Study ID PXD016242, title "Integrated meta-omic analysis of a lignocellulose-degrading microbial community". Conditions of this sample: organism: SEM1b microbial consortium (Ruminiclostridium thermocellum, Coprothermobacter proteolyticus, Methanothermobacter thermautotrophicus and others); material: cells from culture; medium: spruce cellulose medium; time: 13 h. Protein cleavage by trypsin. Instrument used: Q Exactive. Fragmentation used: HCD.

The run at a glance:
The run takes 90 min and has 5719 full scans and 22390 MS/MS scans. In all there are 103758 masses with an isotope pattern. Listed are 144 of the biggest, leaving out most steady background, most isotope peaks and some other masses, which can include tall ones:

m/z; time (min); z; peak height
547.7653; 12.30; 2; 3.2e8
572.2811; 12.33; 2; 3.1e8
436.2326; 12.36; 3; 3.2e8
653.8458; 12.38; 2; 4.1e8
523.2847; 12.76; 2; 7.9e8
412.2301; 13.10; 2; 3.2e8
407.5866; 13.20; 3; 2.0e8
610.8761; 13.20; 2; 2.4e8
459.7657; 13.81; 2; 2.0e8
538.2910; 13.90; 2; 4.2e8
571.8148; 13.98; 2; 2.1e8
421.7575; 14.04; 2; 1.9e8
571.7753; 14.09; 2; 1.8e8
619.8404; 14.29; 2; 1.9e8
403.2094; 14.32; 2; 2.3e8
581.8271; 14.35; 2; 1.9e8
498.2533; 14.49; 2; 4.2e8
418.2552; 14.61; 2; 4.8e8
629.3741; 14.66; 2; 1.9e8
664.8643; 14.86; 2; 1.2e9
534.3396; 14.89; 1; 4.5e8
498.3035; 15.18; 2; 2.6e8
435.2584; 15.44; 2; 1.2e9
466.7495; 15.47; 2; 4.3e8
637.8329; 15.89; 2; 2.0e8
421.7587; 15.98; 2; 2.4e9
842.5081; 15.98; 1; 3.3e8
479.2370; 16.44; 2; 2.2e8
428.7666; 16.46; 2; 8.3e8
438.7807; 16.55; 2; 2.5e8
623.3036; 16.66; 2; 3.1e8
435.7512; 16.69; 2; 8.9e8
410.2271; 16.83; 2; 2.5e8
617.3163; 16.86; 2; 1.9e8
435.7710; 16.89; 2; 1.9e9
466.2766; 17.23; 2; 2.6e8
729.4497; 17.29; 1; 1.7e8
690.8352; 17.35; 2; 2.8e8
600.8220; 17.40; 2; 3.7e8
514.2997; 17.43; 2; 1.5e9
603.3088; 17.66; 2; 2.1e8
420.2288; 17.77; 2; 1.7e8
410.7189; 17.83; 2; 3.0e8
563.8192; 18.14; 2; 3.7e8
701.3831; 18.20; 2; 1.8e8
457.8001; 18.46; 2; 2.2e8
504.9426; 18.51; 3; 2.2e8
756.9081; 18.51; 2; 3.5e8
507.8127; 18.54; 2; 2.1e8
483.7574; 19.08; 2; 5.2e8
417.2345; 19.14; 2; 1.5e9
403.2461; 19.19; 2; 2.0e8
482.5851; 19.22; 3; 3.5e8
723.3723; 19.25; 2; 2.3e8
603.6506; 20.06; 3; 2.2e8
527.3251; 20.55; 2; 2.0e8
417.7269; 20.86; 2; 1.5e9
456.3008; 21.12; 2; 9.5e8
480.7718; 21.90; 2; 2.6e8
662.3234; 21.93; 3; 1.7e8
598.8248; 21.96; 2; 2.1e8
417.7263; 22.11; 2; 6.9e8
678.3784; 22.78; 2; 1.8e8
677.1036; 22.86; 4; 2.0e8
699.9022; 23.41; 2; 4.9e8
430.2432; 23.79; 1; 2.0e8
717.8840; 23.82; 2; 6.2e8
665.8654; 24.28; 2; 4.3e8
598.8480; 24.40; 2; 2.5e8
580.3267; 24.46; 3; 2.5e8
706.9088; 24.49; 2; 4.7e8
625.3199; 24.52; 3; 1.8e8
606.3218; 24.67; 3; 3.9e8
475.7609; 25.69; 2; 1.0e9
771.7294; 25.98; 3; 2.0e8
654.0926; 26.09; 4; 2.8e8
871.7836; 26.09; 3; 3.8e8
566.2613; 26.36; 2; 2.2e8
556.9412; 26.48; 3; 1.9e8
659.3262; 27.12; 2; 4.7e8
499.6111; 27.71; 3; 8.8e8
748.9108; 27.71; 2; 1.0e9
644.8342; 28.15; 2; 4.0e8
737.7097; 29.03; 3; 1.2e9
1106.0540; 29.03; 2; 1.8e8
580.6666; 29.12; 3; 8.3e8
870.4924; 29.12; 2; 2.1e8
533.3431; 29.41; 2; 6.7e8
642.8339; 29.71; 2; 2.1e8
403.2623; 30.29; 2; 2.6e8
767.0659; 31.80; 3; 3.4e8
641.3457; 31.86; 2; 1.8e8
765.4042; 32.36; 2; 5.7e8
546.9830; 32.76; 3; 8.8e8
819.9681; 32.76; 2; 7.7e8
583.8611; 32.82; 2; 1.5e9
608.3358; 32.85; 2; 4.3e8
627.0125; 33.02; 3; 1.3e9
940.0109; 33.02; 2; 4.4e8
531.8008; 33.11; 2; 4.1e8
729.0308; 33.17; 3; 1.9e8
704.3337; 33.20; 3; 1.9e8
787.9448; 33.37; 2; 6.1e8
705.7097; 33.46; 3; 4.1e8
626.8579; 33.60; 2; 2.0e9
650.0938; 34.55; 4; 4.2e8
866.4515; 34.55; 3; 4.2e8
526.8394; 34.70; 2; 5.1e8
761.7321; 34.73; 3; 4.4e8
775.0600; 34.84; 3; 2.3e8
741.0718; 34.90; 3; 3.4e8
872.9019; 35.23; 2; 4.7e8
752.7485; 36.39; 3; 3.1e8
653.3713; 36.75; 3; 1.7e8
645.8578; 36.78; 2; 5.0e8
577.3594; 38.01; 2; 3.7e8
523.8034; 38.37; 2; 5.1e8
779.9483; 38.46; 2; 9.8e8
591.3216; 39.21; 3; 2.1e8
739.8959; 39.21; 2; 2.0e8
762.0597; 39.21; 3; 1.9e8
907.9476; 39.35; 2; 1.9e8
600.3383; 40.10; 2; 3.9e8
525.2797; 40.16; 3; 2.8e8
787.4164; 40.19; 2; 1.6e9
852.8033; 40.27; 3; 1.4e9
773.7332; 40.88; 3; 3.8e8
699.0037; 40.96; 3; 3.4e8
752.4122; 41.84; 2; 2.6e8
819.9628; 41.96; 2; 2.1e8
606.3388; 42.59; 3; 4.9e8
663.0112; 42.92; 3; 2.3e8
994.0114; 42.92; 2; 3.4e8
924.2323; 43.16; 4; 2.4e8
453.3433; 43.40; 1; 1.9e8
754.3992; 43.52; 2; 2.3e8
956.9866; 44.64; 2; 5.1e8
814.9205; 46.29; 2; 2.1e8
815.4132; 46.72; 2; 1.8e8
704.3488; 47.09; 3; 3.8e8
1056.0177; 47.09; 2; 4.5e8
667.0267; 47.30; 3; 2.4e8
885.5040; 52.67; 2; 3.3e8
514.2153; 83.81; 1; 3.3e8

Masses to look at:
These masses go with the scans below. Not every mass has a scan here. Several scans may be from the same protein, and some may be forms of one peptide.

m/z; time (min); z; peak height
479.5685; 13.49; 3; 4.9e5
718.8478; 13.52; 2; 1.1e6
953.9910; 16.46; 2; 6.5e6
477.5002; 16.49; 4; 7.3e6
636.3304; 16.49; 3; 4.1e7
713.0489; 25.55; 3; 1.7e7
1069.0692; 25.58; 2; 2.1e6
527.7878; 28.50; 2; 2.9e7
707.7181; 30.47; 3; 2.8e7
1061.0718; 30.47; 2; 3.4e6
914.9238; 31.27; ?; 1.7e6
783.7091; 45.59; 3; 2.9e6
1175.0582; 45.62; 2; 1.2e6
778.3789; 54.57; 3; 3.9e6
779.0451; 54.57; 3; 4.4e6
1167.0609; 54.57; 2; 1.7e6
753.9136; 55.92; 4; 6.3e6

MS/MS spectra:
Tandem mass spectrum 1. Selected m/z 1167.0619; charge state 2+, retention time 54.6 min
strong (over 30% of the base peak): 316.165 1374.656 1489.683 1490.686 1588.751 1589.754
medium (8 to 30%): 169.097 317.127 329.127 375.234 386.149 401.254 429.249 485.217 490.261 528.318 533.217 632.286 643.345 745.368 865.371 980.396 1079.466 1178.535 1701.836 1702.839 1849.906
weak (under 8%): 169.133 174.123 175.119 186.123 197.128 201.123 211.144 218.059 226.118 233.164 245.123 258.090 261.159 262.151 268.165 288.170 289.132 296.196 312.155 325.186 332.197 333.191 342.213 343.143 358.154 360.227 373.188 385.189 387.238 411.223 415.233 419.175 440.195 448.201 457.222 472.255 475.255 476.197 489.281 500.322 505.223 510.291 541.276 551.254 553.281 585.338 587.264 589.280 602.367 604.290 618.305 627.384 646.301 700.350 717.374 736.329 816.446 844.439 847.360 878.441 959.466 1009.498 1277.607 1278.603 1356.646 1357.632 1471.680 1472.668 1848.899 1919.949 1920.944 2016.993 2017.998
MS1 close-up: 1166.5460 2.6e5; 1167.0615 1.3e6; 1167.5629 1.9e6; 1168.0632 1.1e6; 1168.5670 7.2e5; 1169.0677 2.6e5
Sequence: VGC(cam)PAFIVDPVVVDEMDDISR
Probability: 0.99
Matched peaks: 1374.656 [y12], 1589.754 [y14 M+1], 316.165 [int. PAF], 1490.686 [y13 M+1], 1489.683 [y13], 1588.751 [y14], 1702.839 [y15 M+1], 429.249 [int. PAFI], 865.371 [y7], 169.097 [int. PA], 375.234 [y3], 490.261 [y4], 1701.836 [y15], 632.286 [b6], 317.127 [b3], 1849.906 [y16 M+1], 528.318 [int. PAFIV], 643.345 [int. PAFIVD], 329.127 [int. C(cam)PA], 1079.466 [y9], 745.368 [b7], 485.217 [b5], 386.149 [int. GC(cam)PA], 1178.535 [y10], 980.396 [y8], 1848.899 [y16], 2017.998 [y18 M+1], 175.119 [y1], 604.290 [a6], 736.329 [y6], 476.197 [int. C(cam)PAF], 262.151 [y2], 233.164 [int. FI-CO], 289.132 [a3], 261.159 [int. FI], 717.374 [a7], 218.059 [int. GC(cam)], 2016.993 [y18], 1472.668 [y13-NH3], 1278.603 [y11 M+1], 197.128 [int. PV], 1920.944 [y17 M+1], 312.155 [int. VDP], 457.222 [a5], 472.255 [y4-H2O], 1277.607 [y11], 296.196 [int. PVV], 411.223 [int. VDPV], 844.439 [b8], 169.133 [int. PV-CO], 510.291 [int. PVVVD], 1357.632 [y12-NH3], 201.123 [int. IS], 1356.646 [y12-H2O], 475.255 [int. FIVD], 258.090 [int. C(cam)P], 1471.680 [y13-H2O], 847.360 [y7-H2O], 959.466 [b9], 1919.949 [y17], 332.197 [int. AFI], 245.123 [y2-NH3], 816.446 [a8], 360.227 [int. FIV]

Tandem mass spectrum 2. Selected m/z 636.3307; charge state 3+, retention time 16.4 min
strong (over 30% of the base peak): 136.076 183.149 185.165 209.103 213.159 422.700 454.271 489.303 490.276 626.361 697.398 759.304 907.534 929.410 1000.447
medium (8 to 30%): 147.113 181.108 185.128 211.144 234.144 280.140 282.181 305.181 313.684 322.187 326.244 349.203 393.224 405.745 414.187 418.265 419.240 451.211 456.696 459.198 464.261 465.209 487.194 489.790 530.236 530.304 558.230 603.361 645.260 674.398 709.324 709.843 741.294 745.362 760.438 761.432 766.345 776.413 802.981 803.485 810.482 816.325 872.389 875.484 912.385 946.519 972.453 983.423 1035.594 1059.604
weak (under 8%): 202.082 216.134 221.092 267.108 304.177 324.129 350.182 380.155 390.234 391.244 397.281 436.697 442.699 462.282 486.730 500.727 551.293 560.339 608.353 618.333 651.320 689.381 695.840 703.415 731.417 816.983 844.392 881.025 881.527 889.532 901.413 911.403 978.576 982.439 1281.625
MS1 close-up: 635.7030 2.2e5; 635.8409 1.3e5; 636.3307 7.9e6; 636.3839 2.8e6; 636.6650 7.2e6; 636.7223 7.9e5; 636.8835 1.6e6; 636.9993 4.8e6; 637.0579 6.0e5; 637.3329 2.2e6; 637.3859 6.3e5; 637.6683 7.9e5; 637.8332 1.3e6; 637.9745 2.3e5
Sequence: YGEHASNLGAPIAHAIASK
Probability: 0.99
Matched peaks: 454.271 [y9++], 907.534 [y9], 697.398 [y7], 1000.447 [b10], 183.149 [int. PI-CO], 929.410 [b9], 759.304 [b7], 626.361 [y6], 136.076 [imm Y], 209.103 [int. HA], 490.276 [int. PIAHA], 489.303 [y5], 393.224 [int. IAHA], 810.482 [y8], 280.140 [int. AHA], 147.113 [y1], 211.144 [int. PI], 603.361 [int. PIAHAI], 305.181 [y3], 234.144 [y2], 558.230 [b5], 418.265 [y4], 487.194 [b4], 741.294 [b7-H2O], 313.684 [y6++], 459.198 [a4], 322.187 [int. IAH], 1035.594 [y11], 419.240 [int. PIAH], 456.696 [b9-NH3++], 972.453 [a10], 465.209 [b9++], 872.389 [b8], 282.181 [int. API], 983.423 [b10-NH3], 181.108 [int. HA-CO], 645.260 [b6], 530.236 [a5], 912.385 [b9-NH3], 185.128 [int. IA], 405.745 [y8++], 349.203 [y7++], 745.362 [b15++], 489.790 [y10++], 709.843 [b14++], 380.155 [b7++], 216.134 [y2-H2O], 982.439 [b10-H2O], 1281.625 [b13], 901.413 [a9], 324.129 [int. GEH], 221.092 [b2], 978.576 [y10], 436.697 [b8++], 500.727 [b10++], 202.082 [int. SN], 267.108 [int. EH], 911.403 [b9-H2O], 608.353 [y6-H2O], 889.532 [y9-H2O], 844.392 [a8]

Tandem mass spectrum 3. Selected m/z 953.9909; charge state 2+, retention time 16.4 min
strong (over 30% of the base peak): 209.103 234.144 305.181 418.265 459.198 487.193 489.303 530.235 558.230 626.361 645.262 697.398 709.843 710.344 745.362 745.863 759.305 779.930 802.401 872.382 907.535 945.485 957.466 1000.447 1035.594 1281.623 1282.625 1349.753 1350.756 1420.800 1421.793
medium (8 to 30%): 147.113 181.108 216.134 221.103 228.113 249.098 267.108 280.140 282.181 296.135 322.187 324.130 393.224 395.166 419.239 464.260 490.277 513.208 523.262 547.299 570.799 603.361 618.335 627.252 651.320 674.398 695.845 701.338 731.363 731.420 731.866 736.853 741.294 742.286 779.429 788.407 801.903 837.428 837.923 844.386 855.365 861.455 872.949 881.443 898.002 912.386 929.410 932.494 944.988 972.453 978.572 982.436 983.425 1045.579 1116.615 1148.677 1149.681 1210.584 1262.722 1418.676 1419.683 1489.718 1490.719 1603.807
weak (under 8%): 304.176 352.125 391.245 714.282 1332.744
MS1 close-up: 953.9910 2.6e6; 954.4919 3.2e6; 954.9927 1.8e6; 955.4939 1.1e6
Same neutral mass as scan 2, at another charge and at about the same time. Recurring here: that scan's y3, y4, y5, y6, y7, y9, y10 and y11.
Sequence: YGEHASNLGAPIAHAIASK
Probability: 0.99
Matched peaks: 558.230 [b5], 745.863 [b15++ M+1], 907.535 [y9], 1000.447 [b10], 487.193 [b4], 1035.594 [y11], 209.103 [int. HA], 1350.756 [y14 M+1], 745.362 [b15++], 459.198 [a4], 1349.753 [y14], 305.181 [y3], 710.344 [b14++ M+1], 489.303 [y5], 530.235 [a5], 418.265 [y4], 626.361 [y6], 872.382 [b8], 1421.793 [y15 M+1], 709.843 [b14++], 945.485 [prec-NH3++], 1282.625 [b13 M+1], 802.401 [b16++ M+1], 759.305 [b7], 697.398 [y7], 1281.623 [b13], 234.144 [y2], 1420.800 [y15], 645.262 [b6], 779.930 [y16++ M+1], 837.923 [b17++ M+1], 779.429 [y16++], 929.410 [b9], 490.277 [int. PIAHA], 801.903 [b16++], 393.224 [int. IAHA], 1149.681 [y12 M+1], 280.140 [int. AHA], 1148.677 [y12], 1262.722 [y13], 181.108 [int. HA-CO], 267.108 [int. EH], 603.361 [int. PIAHAI], 324.130 [int. GEH], 1419.683 [b14 M+1], 322.187 [int. IAH], 983.425 [b10-NH3], 1210.584 [b12], 1490.719 [b15 M+1], 978.572 [y10], 837.428 [b17++], 395.166 [int. GEHA], 147.113 [y1], 282.181 [int. API], 741.294 [b7-H2O], 736.853 [b15-NH3++], 972.453 [a10], 944.988 [prec-H2O++], 419.239 [int. PIAH], 249.098 [int. EH-H2O], 1418.676 [b14], 296.135 [int. HAS], 627.252 [b6-H2O], 1489.718 [b15], 216.134 [y2-H2O], 855.365 [b8-NH3], 912.386 [b9-NH3], 982.436 [b10-H2O]

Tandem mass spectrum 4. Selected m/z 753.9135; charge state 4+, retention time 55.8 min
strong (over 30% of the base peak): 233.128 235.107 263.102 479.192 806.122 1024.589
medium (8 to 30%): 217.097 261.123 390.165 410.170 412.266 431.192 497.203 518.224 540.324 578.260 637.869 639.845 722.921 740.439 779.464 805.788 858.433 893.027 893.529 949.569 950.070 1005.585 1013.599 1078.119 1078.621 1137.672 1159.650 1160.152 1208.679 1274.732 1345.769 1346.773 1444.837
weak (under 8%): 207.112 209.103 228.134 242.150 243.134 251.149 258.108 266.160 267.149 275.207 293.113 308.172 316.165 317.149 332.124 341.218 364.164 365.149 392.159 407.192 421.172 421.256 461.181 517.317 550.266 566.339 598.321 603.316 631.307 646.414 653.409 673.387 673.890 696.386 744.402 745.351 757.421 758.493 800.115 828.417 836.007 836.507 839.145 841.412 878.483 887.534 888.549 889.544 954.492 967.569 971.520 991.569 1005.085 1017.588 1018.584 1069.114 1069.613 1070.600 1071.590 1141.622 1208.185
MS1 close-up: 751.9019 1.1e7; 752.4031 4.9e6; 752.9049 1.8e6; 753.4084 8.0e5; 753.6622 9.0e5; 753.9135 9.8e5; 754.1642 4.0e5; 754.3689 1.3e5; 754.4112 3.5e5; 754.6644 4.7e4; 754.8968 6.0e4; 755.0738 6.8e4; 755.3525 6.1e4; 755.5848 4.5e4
Sequence: DFFSVPYEQLNLIVAHLGGGISIGAHKK isolated at M+2
Probability: 0.99
Matched peaks: 235.107 [a2], 263.102 [b2], 233.128 [int. PY-CO], 479.192 [b4-H2O], 806.122 [y23+++ M+1], 1024.589 [y11], 1078.621 [y21++ M+1], 261.123 [int. PY], 805.788 [y23+++], 390.165 [int. PYE], 1137.672 [y12], 893.529 [y18++ M+1], 518.224 [int. PYEQ], 1160.152 [y22++ M+1], 410.170 [b3], 1078.119 [y21++], 950.070 [y19++ M+1], 540.324 [y5], 1274.732 [y13], 893.027 [y18++], 637.869 [y13++], 578.260 [b5-H2O], 949.569 [y19++], 779.464 [y16++], 497.203 [b4], 1159.650 [y22++], 1208.679 [y23++ M+1], 412.266 [y3], 1346.773 [y14 M+1], 1345.769 [y14], 740.439 [y7], 722.921 [y15++], 1013.599 [y20++], 1444.837 [y15], 1005.585 [y20-NH3++ M+1], 631.307 [int. PYEQL], 673.890 [y14++ M+1], 275.207 [y2], 673.387 [y14++], 341.218 [int. LNL], 228.134 [int. LN], 967.569 [y10], 266.160 [int. HK], 1069.613 [y21-NH3++], 836.507 [y17++ M+1], 392.159 [b3-H2O], 1005.085 [y20-NH3++], 293.113 [int. YE], 209.103 [int. AH], 836.007 [y17++], 308.172 [int. VAH], 745.351 [int. PYEQLN], 653.409 [y6], 421.172 [int. YEQ], 1069.114 [y21-H2O++], 421.256 [int. IVAH], 258.108 [int. EQ], 251.149 [int. HL], 1208.185 [y23++], 242.150 [int. QL]

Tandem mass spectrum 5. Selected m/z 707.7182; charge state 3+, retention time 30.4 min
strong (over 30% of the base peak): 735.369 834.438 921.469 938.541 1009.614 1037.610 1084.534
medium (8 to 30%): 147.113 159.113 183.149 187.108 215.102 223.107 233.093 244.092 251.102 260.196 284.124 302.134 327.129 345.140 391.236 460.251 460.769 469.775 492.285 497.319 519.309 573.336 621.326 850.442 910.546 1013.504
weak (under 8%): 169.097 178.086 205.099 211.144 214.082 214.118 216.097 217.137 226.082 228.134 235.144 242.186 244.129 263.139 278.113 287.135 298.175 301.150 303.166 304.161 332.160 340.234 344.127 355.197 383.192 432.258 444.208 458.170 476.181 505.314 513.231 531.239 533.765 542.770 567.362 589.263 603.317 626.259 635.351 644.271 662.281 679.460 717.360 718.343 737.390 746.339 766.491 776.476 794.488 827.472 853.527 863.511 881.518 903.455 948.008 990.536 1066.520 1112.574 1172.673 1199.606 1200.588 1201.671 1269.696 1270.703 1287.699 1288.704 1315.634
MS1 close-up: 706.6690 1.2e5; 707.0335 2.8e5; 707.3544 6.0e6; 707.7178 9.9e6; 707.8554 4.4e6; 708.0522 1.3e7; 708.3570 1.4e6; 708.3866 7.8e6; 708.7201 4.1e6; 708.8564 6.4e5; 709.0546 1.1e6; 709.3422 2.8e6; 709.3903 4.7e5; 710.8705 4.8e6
Sequence: GGLLRPISSGVYSVNETMLK
Probability: 0.99
Matched peaks: 938.541 [b10], 1037.610 [b11], 921.469 [y8], 1009.614 [a11], 735.369 [y6], 1084.534 [y9], 834.438 [y7], 492.285 [y4], 497.319 [b5], 260.196 [y2], 159.113 [int. SV-CO], 183.149 [int. PI-CO], 910.546 [a10], 251.102 [int. YS], 244.092 [int. NE], 391.236 [y3], 223.107 [int. YS-CO], 147.113 [y1], 621.326 [y5], 345.140 [int. NET], 327.129 [int. NET-H2O], 469.775 [b10++], 233.093 [int. YS-H2O], 187.108 [int. SV], 460.769 [b10-H2O++], 519.309 [b11++], 211.144 [int. PI], 1270.703 [b13-H2O M+1], 228.134 [b3], 881.518 [b9], 1269.696 [b13-H2O], 169.097 [int. SV-H2O], 794.488 [b8], 853.527 [a9], 235.144 [int. VY-CO], 1066.520 [y9-H2O], 476.181 [int. NETM], 718.343 [y6-NH3], 603.317 [y5-H2O], 776.476 [b8-H2O], 298.175 [int. PIS], 214.118 [int. VN], 903.455 [y8-H2O], 226.082 [int. NE-H2O], 635.351 [b13-H2O++], 1288.704 [b13 M+1], 1287.699 [b13], 533.765 [y9-H2O++], 766.491 [a8], 244.129 [int. SGV], 863.511 [b9-H2O], 242.186 [y2-H2O], 216.097 [int. NE-CO], 301.150 [int. SVN], 444.208 [int. VNET], 542.770 [y9++], 432.258 [b9-H2O++], 717.360 [y6-H2O], 263.139 [int. VY]
Likely also present: VDSVYNYLGVRE, 2+, precursor 707.36. Ions: 215.102 [b2], 302.134 [b3], 304.161 [y2], 460.251 [y4], 573.336 [y5], 850.442 [y7], 1013.504 [y8], 1112.574 [y9], 1199.606 [y10]

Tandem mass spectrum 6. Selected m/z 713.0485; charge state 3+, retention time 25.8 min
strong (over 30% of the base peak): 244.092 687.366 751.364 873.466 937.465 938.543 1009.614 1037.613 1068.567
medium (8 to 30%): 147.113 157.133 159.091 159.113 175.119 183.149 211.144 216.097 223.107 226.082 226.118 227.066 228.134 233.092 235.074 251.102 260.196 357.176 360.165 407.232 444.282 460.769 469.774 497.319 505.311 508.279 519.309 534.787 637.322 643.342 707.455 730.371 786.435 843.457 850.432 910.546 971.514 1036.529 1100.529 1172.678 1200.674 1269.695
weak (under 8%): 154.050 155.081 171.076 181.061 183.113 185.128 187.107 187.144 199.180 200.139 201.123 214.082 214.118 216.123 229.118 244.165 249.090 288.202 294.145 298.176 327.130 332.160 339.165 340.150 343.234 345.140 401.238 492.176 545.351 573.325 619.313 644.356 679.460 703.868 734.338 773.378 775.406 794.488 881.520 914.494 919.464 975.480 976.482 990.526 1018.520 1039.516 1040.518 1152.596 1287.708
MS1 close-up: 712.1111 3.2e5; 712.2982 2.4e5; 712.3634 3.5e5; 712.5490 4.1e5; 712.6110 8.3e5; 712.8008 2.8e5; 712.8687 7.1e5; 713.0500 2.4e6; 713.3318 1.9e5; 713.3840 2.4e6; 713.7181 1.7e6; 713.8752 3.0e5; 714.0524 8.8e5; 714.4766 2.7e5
Against scan 5, the neutral mass is about 15.99 Da heavier. Shared peaks include that scan's b9, b10, b10++, b11, b11++, b13, y1 and y2. Shifted by that mass: that scan's y3 to 407.232, y4 to 508.279, y5 to 637.322, y6 to 751.364, y7 to 850.432.
Sequence: GGLLRPISSGVYSVNETM(ox)LK
Probability: 0.99
Matched peaks: 938.543 [b10], 1037.613 [b11], 751.364 [y6], 1009.614 [a11], 937.465 [y8], 244.092 [int. NE], 687.366 [y6-CH4SO], 873.466 [y8-CH4SO], 850.432 [y7], 1100.529 [y9], 508.279 [y4], 1036.529 [y9-CH4SO], 251.102 [int. YS], 497.319 [b5], 637.322 [y5], 786.435 [y7-CH4SO], 183.149 [int. PI-CO], 159.113 [int. SV-CO], 147.113 [y1], 226.082 [int. NE-H2O], 469.774 [b10++], 444.282 [y4-CH4SO], 910.546 [a10], 223.107 [int. YS-CO], 407.232 [y3], 707.455 [b7], 1269.695 [b13-H2O], 228.134 [b3], 519.309 [b11++], 260.196 [y2], 460.769 [b10-H2O++], 1172.678 [a12], 211.144 [int. PI], 1200.674 [b12], 233.092 [int. YS-H2O], 216.097 [int. NE-CO], 343.234 [y3-CH4SO], 201.123 [int. IS], 734.338 [y6-NH3], 794.488 [b8], 573.325 [y5-CH4SO], 1287.708 [b13], 187.107 [int. SV], 183.113 [int. IS-H2O], 298.176 [int. PIS], 200.139 [a3], 881.520 [b9], 679.460 [a7], 214.118 [int. VN], 249.090 [int. TM(ox)], 327.130 [int. NET-H2O], 619.313 [y5-H2O], 345.140 [int. NET], 492.176 [int. NETM(ox)], 644.356 [b13++]

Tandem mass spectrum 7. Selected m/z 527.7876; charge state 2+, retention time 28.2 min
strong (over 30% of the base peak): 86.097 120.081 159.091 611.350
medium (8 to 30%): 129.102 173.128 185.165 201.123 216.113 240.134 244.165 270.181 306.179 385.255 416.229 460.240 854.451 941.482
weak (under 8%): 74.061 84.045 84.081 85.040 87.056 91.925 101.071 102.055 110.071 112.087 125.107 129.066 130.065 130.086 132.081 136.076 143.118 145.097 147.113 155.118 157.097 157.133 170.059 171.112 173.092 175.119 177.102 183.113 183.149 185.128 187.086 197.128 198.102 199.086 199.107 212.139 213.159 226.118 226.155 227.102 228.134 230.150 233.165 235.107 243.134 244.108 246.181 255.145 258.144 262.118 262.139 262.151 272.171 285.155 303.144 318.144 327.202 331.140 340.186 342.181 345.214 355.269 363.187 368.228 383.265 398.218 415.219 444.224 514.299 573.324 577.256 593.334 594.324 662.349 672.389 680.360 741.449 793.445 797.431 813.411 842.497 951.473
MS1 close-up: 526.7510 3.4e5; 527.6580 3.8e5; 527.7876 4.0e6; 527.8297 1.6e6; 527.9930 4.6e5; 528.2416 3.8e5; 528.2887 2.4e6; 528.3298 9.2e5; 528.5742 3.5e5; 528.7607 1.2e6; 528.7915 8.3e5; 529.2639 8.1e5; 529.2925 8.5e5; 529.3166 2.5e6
Sequence: LSGWPELPR
Probability: 0.99
Matched peaks: 86.097 [imm L/I], 611.350 [y5], 159.091 [imm W], 306.179 [y5++], 216.113 [int. GW-CO], 173.128 [a2], 240.134 [b3-H2O], 854.451 [y7], 416.229 [a4], 201.123 [b2], 385.255 [y3], 941.482 [y8], 272.171 [y2], 255.145 [y2-NH3], 244.108 [int. GW], 175.119 [y1], 258.144 [b3], 227.102 [int. PE], 199.107 [int. PE-CO], 331.140 [int. SGW], 514.299 [y4], 183.113 [b2-H2O], 102.055 [imm E], 340.186 [int. PEL], 594.324 [y5-NH3], 368.228 [y3-NH3], 444.224 [b4], 797.431 [y6], 243.134 [int. EL], 84.045 [imm E-H2O], 230.150 [a3], 593.334 [y5-H2O], 112.087 [imm R-NH3]

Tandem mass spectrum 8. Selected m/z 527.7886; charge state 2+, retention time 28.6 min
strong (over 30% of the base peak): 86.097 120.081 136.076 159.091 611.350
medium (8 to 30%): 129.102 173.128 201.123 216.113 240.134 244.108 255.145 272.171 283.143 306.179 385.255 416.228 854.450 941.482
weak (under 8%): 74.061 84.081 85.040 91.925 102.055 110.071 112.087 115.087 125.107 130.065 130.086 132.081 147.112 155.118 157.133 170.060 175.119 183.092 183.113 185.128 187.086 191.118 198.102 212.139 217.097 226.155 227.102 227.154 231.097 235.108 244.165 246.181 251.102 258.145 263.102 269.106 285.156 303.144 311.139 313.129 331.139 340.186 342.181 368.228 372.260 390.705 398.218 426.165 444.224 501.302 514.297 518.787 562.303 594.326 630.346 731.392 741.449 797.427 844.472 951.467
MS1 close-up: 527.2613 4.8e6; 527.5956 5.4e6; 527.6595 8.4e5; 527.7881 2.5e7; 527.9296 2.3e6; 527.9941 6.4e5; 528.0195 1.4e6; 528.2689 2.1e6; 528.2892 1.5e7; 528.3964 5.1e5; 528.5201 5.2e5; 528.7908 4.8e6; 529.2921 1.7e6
The same precursor as scan 7 and at about the same time. The peaks in common include scan 7's y2, y3, y4, y5, y5++, y6, y7 and y8.
Sequence: LSGWPELPR
Probability: 0.99
Matched peaks: 611.350 [y5], 86.097 [imm L/I], 159.091 [imm W], 216.113 [int. GW-CO], 306.179 [y5++], 240.134 [b3-H2O], 854.450 [y7], 173.128 [a2], 416.228 [a4], 201.123 [b2], 385.255 [y3], 941.482 [y8], 255.145 [y2-NH3], 244.108 [int. GW], 272.171 [y2], 227.102 [int. PE], 175.119 [y1], 514.297 [y4], 258.145 [b3], 183.113 [b2-H2O], 331.139 [int. SGW], 340.186 [int. PEL], 444.224 [b4], 594.326 [y5-NH3], 368.228 [y3-NH3], 797.427 [y6], 313.129 [int. SGW-H2O], 390.705 [y6-NH3++], 112.087 [imm R-NH3], 102.055 [imm E]

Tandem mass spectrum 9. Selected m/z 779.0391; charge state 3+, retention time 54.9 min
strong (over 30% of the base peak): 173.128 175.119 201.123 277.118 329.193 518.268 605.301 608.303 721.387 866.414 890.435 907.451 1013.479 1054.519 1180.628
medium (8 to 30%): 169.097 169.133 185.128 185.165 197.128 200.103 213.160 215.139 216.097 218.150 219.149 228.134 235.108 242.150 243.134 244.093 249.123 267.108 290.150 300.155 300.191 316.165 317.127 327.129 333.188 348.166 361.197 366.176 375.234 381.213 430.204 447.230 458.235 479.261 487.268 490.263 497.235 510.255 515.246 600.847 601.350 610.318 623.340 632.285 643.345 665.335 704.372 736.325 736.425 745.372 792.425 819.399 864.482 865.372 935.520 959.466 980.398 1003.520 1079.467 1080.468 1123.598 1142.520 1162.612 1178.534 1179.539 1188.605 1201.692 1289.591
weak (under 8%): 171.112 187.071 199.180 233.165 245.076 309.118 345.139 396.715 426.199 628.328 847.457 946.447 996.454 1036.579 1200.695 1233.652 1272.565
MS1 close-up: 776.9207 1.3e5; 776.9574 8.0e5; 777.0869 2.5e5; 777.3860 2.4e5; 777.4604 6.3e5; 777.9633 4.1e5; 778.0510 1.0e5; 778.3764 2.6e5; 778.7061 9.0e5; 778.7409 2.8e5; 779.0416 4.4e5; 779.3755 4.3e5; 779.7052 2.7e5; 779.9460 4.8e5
Sequence: VGC(cam)PAFIVDPVVVDEMDDISR isolated at M+2
Probability: 0.90
Matched peaks: 175.119 [y1], 980.398 [y8], 1080.468 [y9 M+1], 1079.467 [y9], 865.372 [y7], 490.263 [y4], 1179.539 [y10 M+1], 1178.534 [y10], 375.234 [y3], 632.285 [b6], 959.466 [b9], 745.372 [b7], 736.325 [y6], 317.127 [b3]

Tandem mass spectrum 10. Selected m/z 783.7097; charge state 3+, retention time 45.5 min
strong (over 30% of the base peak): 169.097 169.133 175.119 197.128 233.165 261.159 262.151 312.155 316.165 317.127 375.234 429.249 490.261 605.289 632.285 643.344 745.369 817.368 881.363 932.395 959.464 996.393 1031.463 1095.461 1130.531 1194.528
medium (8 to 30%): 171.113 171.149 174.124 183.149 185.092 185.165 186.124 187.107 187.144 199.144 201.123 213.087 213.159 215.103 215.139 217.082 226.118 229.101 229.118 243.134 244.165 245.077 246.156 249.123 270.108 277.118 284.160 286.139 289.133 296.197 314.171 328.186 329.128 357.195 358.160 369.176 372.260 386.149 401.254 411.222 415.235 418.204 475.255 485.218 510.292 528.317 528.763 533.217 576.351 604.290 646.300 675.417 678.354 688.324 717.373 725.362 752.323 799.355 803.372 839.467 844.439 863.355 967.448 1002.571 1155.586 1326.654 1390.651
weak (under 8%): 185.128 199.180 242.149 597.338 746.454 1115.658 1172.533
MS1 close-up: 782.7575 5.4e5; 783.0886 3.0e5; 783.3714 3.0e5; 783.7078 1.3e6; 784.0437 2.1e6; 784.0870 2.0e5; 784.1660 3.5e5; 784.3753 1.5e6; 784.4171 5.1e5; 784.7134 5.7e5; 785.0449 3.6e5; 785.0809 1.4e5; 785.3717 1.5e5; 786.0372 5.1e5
Compared with scan 1, this peptide measures about 16.00 Da heavier. Recurring here: scan 1's b6, b7, b8, b9, y1, y2, y3 and y4. Moved by the same mass: that scan's y6 to 752.323, y7 to 881.363, y8 to 996.393, y9 to 1095.461, y10 to 1194.528.
Sequence: VGC(cam)PAFIVDPVVVDEM(ox)DDISR
Probability: 0.99
Matched peaks: 996.393 [y8], 932.395 [y8-CH4SO], 1031.463 [y9-CH4SO], 1095.461 [y9], 632.285 [b6], 316.165 [int. PAF], 317.127 [b3], 745.369 [b7], 375.234 [y3], 1130.531 [y10-CH4SO], 959.464 [b9], 643.344 [int. PAFIVD], 1194.528 [y10], 490.261 [y4], 605.289 [y5], 817.368 [y7-CH4SO], 429.249 [int. PAFI], 262.151 [y2], 881.363 [y7], 312.155 [int. VDP], 175.119 [y1], 528.317 [int. PAFIV], 752.323 [y6], 1155.586 [b11], 485.218 [b5], 296.197 [int. PVV], 844.439 [b8], 688.324 [y6-CH4SO], 1326.654 [y12-CH4SO], 411.222 [int. VDPV], 289.133 [a3], 1390.651 [y12], 510.292 [int. PVVVD], 863.355 [y7-H2O], 328.186 [int. IVD], 717.373 [a7], 329.128 [int. C(cam)PA], 475.255 [int. FIVD], 604.290 [a6], 386.149 [int. GC(cam)PA], 314.171 [int. VVD]

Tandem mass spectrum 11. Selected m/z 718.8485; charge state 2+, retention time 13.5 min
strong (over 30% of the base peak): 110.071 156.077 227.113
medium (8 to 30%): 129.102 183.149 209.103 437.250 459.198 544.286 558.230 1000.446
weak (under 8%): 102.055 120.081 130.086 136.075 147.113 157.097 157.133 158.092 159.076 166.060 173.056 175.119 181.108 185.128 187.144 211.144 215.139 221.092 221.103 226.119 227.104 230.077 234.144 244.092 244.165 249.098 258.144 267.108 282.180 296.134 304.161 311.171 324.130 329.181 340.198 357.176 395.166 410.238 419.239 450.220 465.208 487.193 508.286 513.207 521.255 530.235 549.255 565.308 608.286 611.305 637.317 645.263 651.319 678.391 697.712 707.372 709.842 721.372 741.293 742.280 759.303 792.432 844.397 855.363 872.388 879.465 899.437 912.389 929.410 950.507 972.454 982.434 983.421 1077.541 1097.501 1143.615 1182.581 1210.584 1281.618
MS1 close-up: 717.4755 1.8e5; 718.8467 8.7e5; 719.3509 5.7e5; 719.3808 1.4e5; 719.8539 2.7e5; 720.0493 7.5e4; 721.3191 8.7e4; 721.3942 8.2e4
Relative to scan 3, the neutral mass is about 470.28 Da lighter. Shared peaks include scan 3's b5, b6, b7, b8, b9, b10, b12 and b13. Shifted by that mass: scan 3's y6 to 156.077 (y1 here), y7 to 227.113 (y2 here), y9 to 437.250 (y4 here), y10 to 508.286 (y5 here), y11 to 565.308 (y6 here).
Sequence: YGEHASNLGAPIAH
Probability: 0.99
Matched peaks: 156.077 [y1], 110.071 [imm H], 227.113 [y2], 1000.446 [b10], 437.250 [y4], 209.103 [y2-H2O], 558.230 [b5], 459.198 [a4], 544.286 [y11++], 183.149 [int. PI-CO], 487.193 [b4], 530.235 [a5], 136.075 [imm Y], 565.308 [y6], 872.388 [b8], 929.410 [b9], 211.144 [int. PI], 282.180 [int. API], 1281.618 [b13], 879.465 [y9], 950.507 [y10], 1210.584 [b12], 645.263 [b6], 759.303 [b7], 324.130 [int. GEH], 267.108 [int. EH], 972.454 [a10], 221.092 [b2], 982.434 [b10-H2O], 983.421 [b10-NH3], 844.397 [a8], 678.391 [y7], 395.166 [int. GEHA], 296.134 [int. HAS], 465.208 [b9++], 1097.501 [b11], 157.133 [int. IA-CO], 249.098 [int. EH-H2O], 792.432 [y8], 340.198 [y3], 419.239 [y4-H2O], 709.842 [prec-H2O++], 549.255 [b11++], 912.389 [b9-NH3], 1182.581 [a12], 185.128 [int. IA], 741.293 [b7-H2O], 159.076 [int. AS], 226.119 [int. GAP], 508.286 [y5], 637.317 [y13++], 102.055 [imm E], 855.363 [b8-NH3], 742.280 [b7-NH3]

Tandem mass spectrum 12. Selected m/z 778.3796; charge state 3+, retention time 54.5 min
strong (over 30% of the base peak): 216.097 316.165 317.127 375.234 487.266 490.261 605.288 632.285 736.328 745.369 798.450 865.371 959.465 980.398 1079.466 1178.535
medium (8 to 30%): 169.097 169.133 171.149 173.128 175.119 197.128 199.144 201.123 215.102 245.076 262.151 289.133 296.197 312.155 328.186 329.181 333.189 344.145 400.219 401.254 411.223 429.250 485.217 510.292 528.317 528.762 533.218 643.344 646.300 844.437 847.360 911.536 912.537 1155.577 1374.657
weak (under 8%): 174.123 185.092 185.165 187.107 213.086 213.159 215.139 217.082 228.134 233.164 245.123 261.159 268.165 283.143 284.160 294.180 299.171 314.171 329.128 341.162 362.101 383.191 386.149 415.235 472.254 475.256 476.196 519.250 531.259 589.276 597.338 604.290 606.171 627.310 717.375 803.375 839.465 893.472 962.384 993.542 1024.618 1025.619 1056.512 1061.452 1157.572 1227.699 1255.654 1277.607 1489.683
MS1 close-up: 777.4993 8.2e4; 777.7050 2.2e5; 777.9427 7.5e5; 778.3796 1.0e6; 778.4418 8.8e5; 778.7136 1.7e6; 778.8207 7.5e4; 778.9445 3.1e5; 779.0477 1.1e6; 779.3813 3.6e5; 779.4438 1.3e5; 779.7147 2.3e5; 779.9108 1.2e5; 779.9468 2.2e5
The same neutral mass as scan 1, in a different charge state and at about the same time. Shared peaks include scan 1's y6, y7, y8, y9, y10, y11, y12 and y13.
Sequence: VGC(cam)PAFIVDPVVVDEMDDISR
Probability: 0.99
Matched peaks: 980.398 [y8], 1079.466 [y9], 865.371 [y7], 1178.535 [y10], 736.328 [y6], 375.234 [y3], 632.285 [b6], 490.261 [y4], 605.288 [y5], 316.165 [int. PAF], 745.369 [b7], 317.127 [b3], 959.465 [b9], 169.133 [int. PV-CO], 429.250 [int. PAFI], 197.128 [int. PV], 643.344 [int. PAFIVD], 175.119 [y1], 312.155 [int. VDP], 215.102 [int. VD], 1374.657 [y12], 262.151 [y2], 169.097 [int. PA], 485.217 [b5], 171.149 [int. VV-CO], 245.076 [int. DE], 296.197 [int. PVV], 844.437 [b8], 528.317 [int. PAFIV], 1155.577 [b11], 411.223 [int. VDPV], 201.123 [int. IS], 510.292 [int. PVVVD], 847.360 [y7-H2O], 173.128 [int. IS-CO], 289.133 [a3], 328.186 [int. IVD], 344.145 [int. VDE], 199.144 [int. VV], 213.086 [int. DP], 1489.683 [y13], 604.290 [a6], 185.092 [int. DP-CO], 245.123 [y2-NH3], 329.128 [int. C(cam)PA], 314.171 [int. VVD], 233.164 [int. FI-CO], 261.159 [int. FI], 717.375 [a7], 386.149 [int. GC(cam)PA], 362.101 [int. MDD], 187.107 [int. VD-CO], 1277.607 [y11], 475.256 [int. FIVD], 217.082 [int. DE-CO], 472.254 [y4-H2O], 962.384 [y8-H2O], 213.159 [int. IV], 1061.452 [y9-H2O], 185.165 [int. IV-CO], 476.196 [int. C(cam)PAF], 1056.512 [b10]
Likely also present: TNLAMLIPTIPGWK, 2+, precursor 777.94. Ions: 216.097 [b2], 329.181 [b3], 333.189 [y2], 400.219 [b4], 487.266 [y4], 531.259 [b5], 798.450 [y7], 911.536 [y8], 1024.618 [y9]

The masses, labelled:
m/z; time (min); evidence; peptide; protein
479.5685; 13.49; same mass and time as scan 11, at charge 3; YGEHASNLGAPIAH; buk
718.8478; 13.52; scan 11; YGEHASNLGAPIAH; buk
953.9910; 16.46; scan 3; YGEHASNLGAPIAHAIASK; buk
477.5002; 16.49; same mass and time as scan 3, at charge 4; YGEHASNLGAPIAHAIASK; buk
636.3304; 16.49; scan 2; YGEHASNLGAPIAHAIASK; buk
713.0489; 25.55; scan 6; GGLLRPISSGVYSVNETM(ox)LK; buk
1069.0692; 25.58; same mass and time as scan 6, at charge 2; GGLLRPISSGVYSVNETM(ox)LK; buk
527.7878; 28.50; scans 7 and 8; LSGWPELPR; buk
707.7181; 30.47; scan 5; GGLLRPISSGVYSVNETMLK; buk
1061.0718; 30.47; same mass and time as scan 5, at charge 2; GGLLRPISSGVYSVNETMLK; buk
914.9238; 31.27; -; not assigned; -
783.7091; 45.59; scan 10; VGC(cam)PAFIVDPVVVDEM(ox)DDISR; buk
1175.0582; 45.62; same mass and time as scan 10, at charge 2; VGC(cam)PAFIVDPVVVDEM(ox)DDISR; buk
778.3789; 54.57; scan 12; VGC(cam)PAFIVDPVVVDEMDDISR; buk
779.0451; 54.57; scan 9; VGC(cam)PAFIVDPVVVDEMDDISR isolated at M+2; buk
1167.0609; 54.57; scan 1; VGC(cam)PAFIVDPVVVDEMDDISR; buk
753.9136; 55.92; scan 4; DFFSVPYEQLNLIVAHLGGGISIGAHKK isolated at M+2; buk

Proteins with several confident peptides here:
- Scans 1, 2, 3, 4, 5, 6, 7, 8, 9, 10, 11 and 12: 6 peptides of Probable butyrate kinase (buk, B5Y8N2, Coprothermobacter proteolyticus). These scans cover residues 76-95, 102-150 and 169-196 of its 356 residues.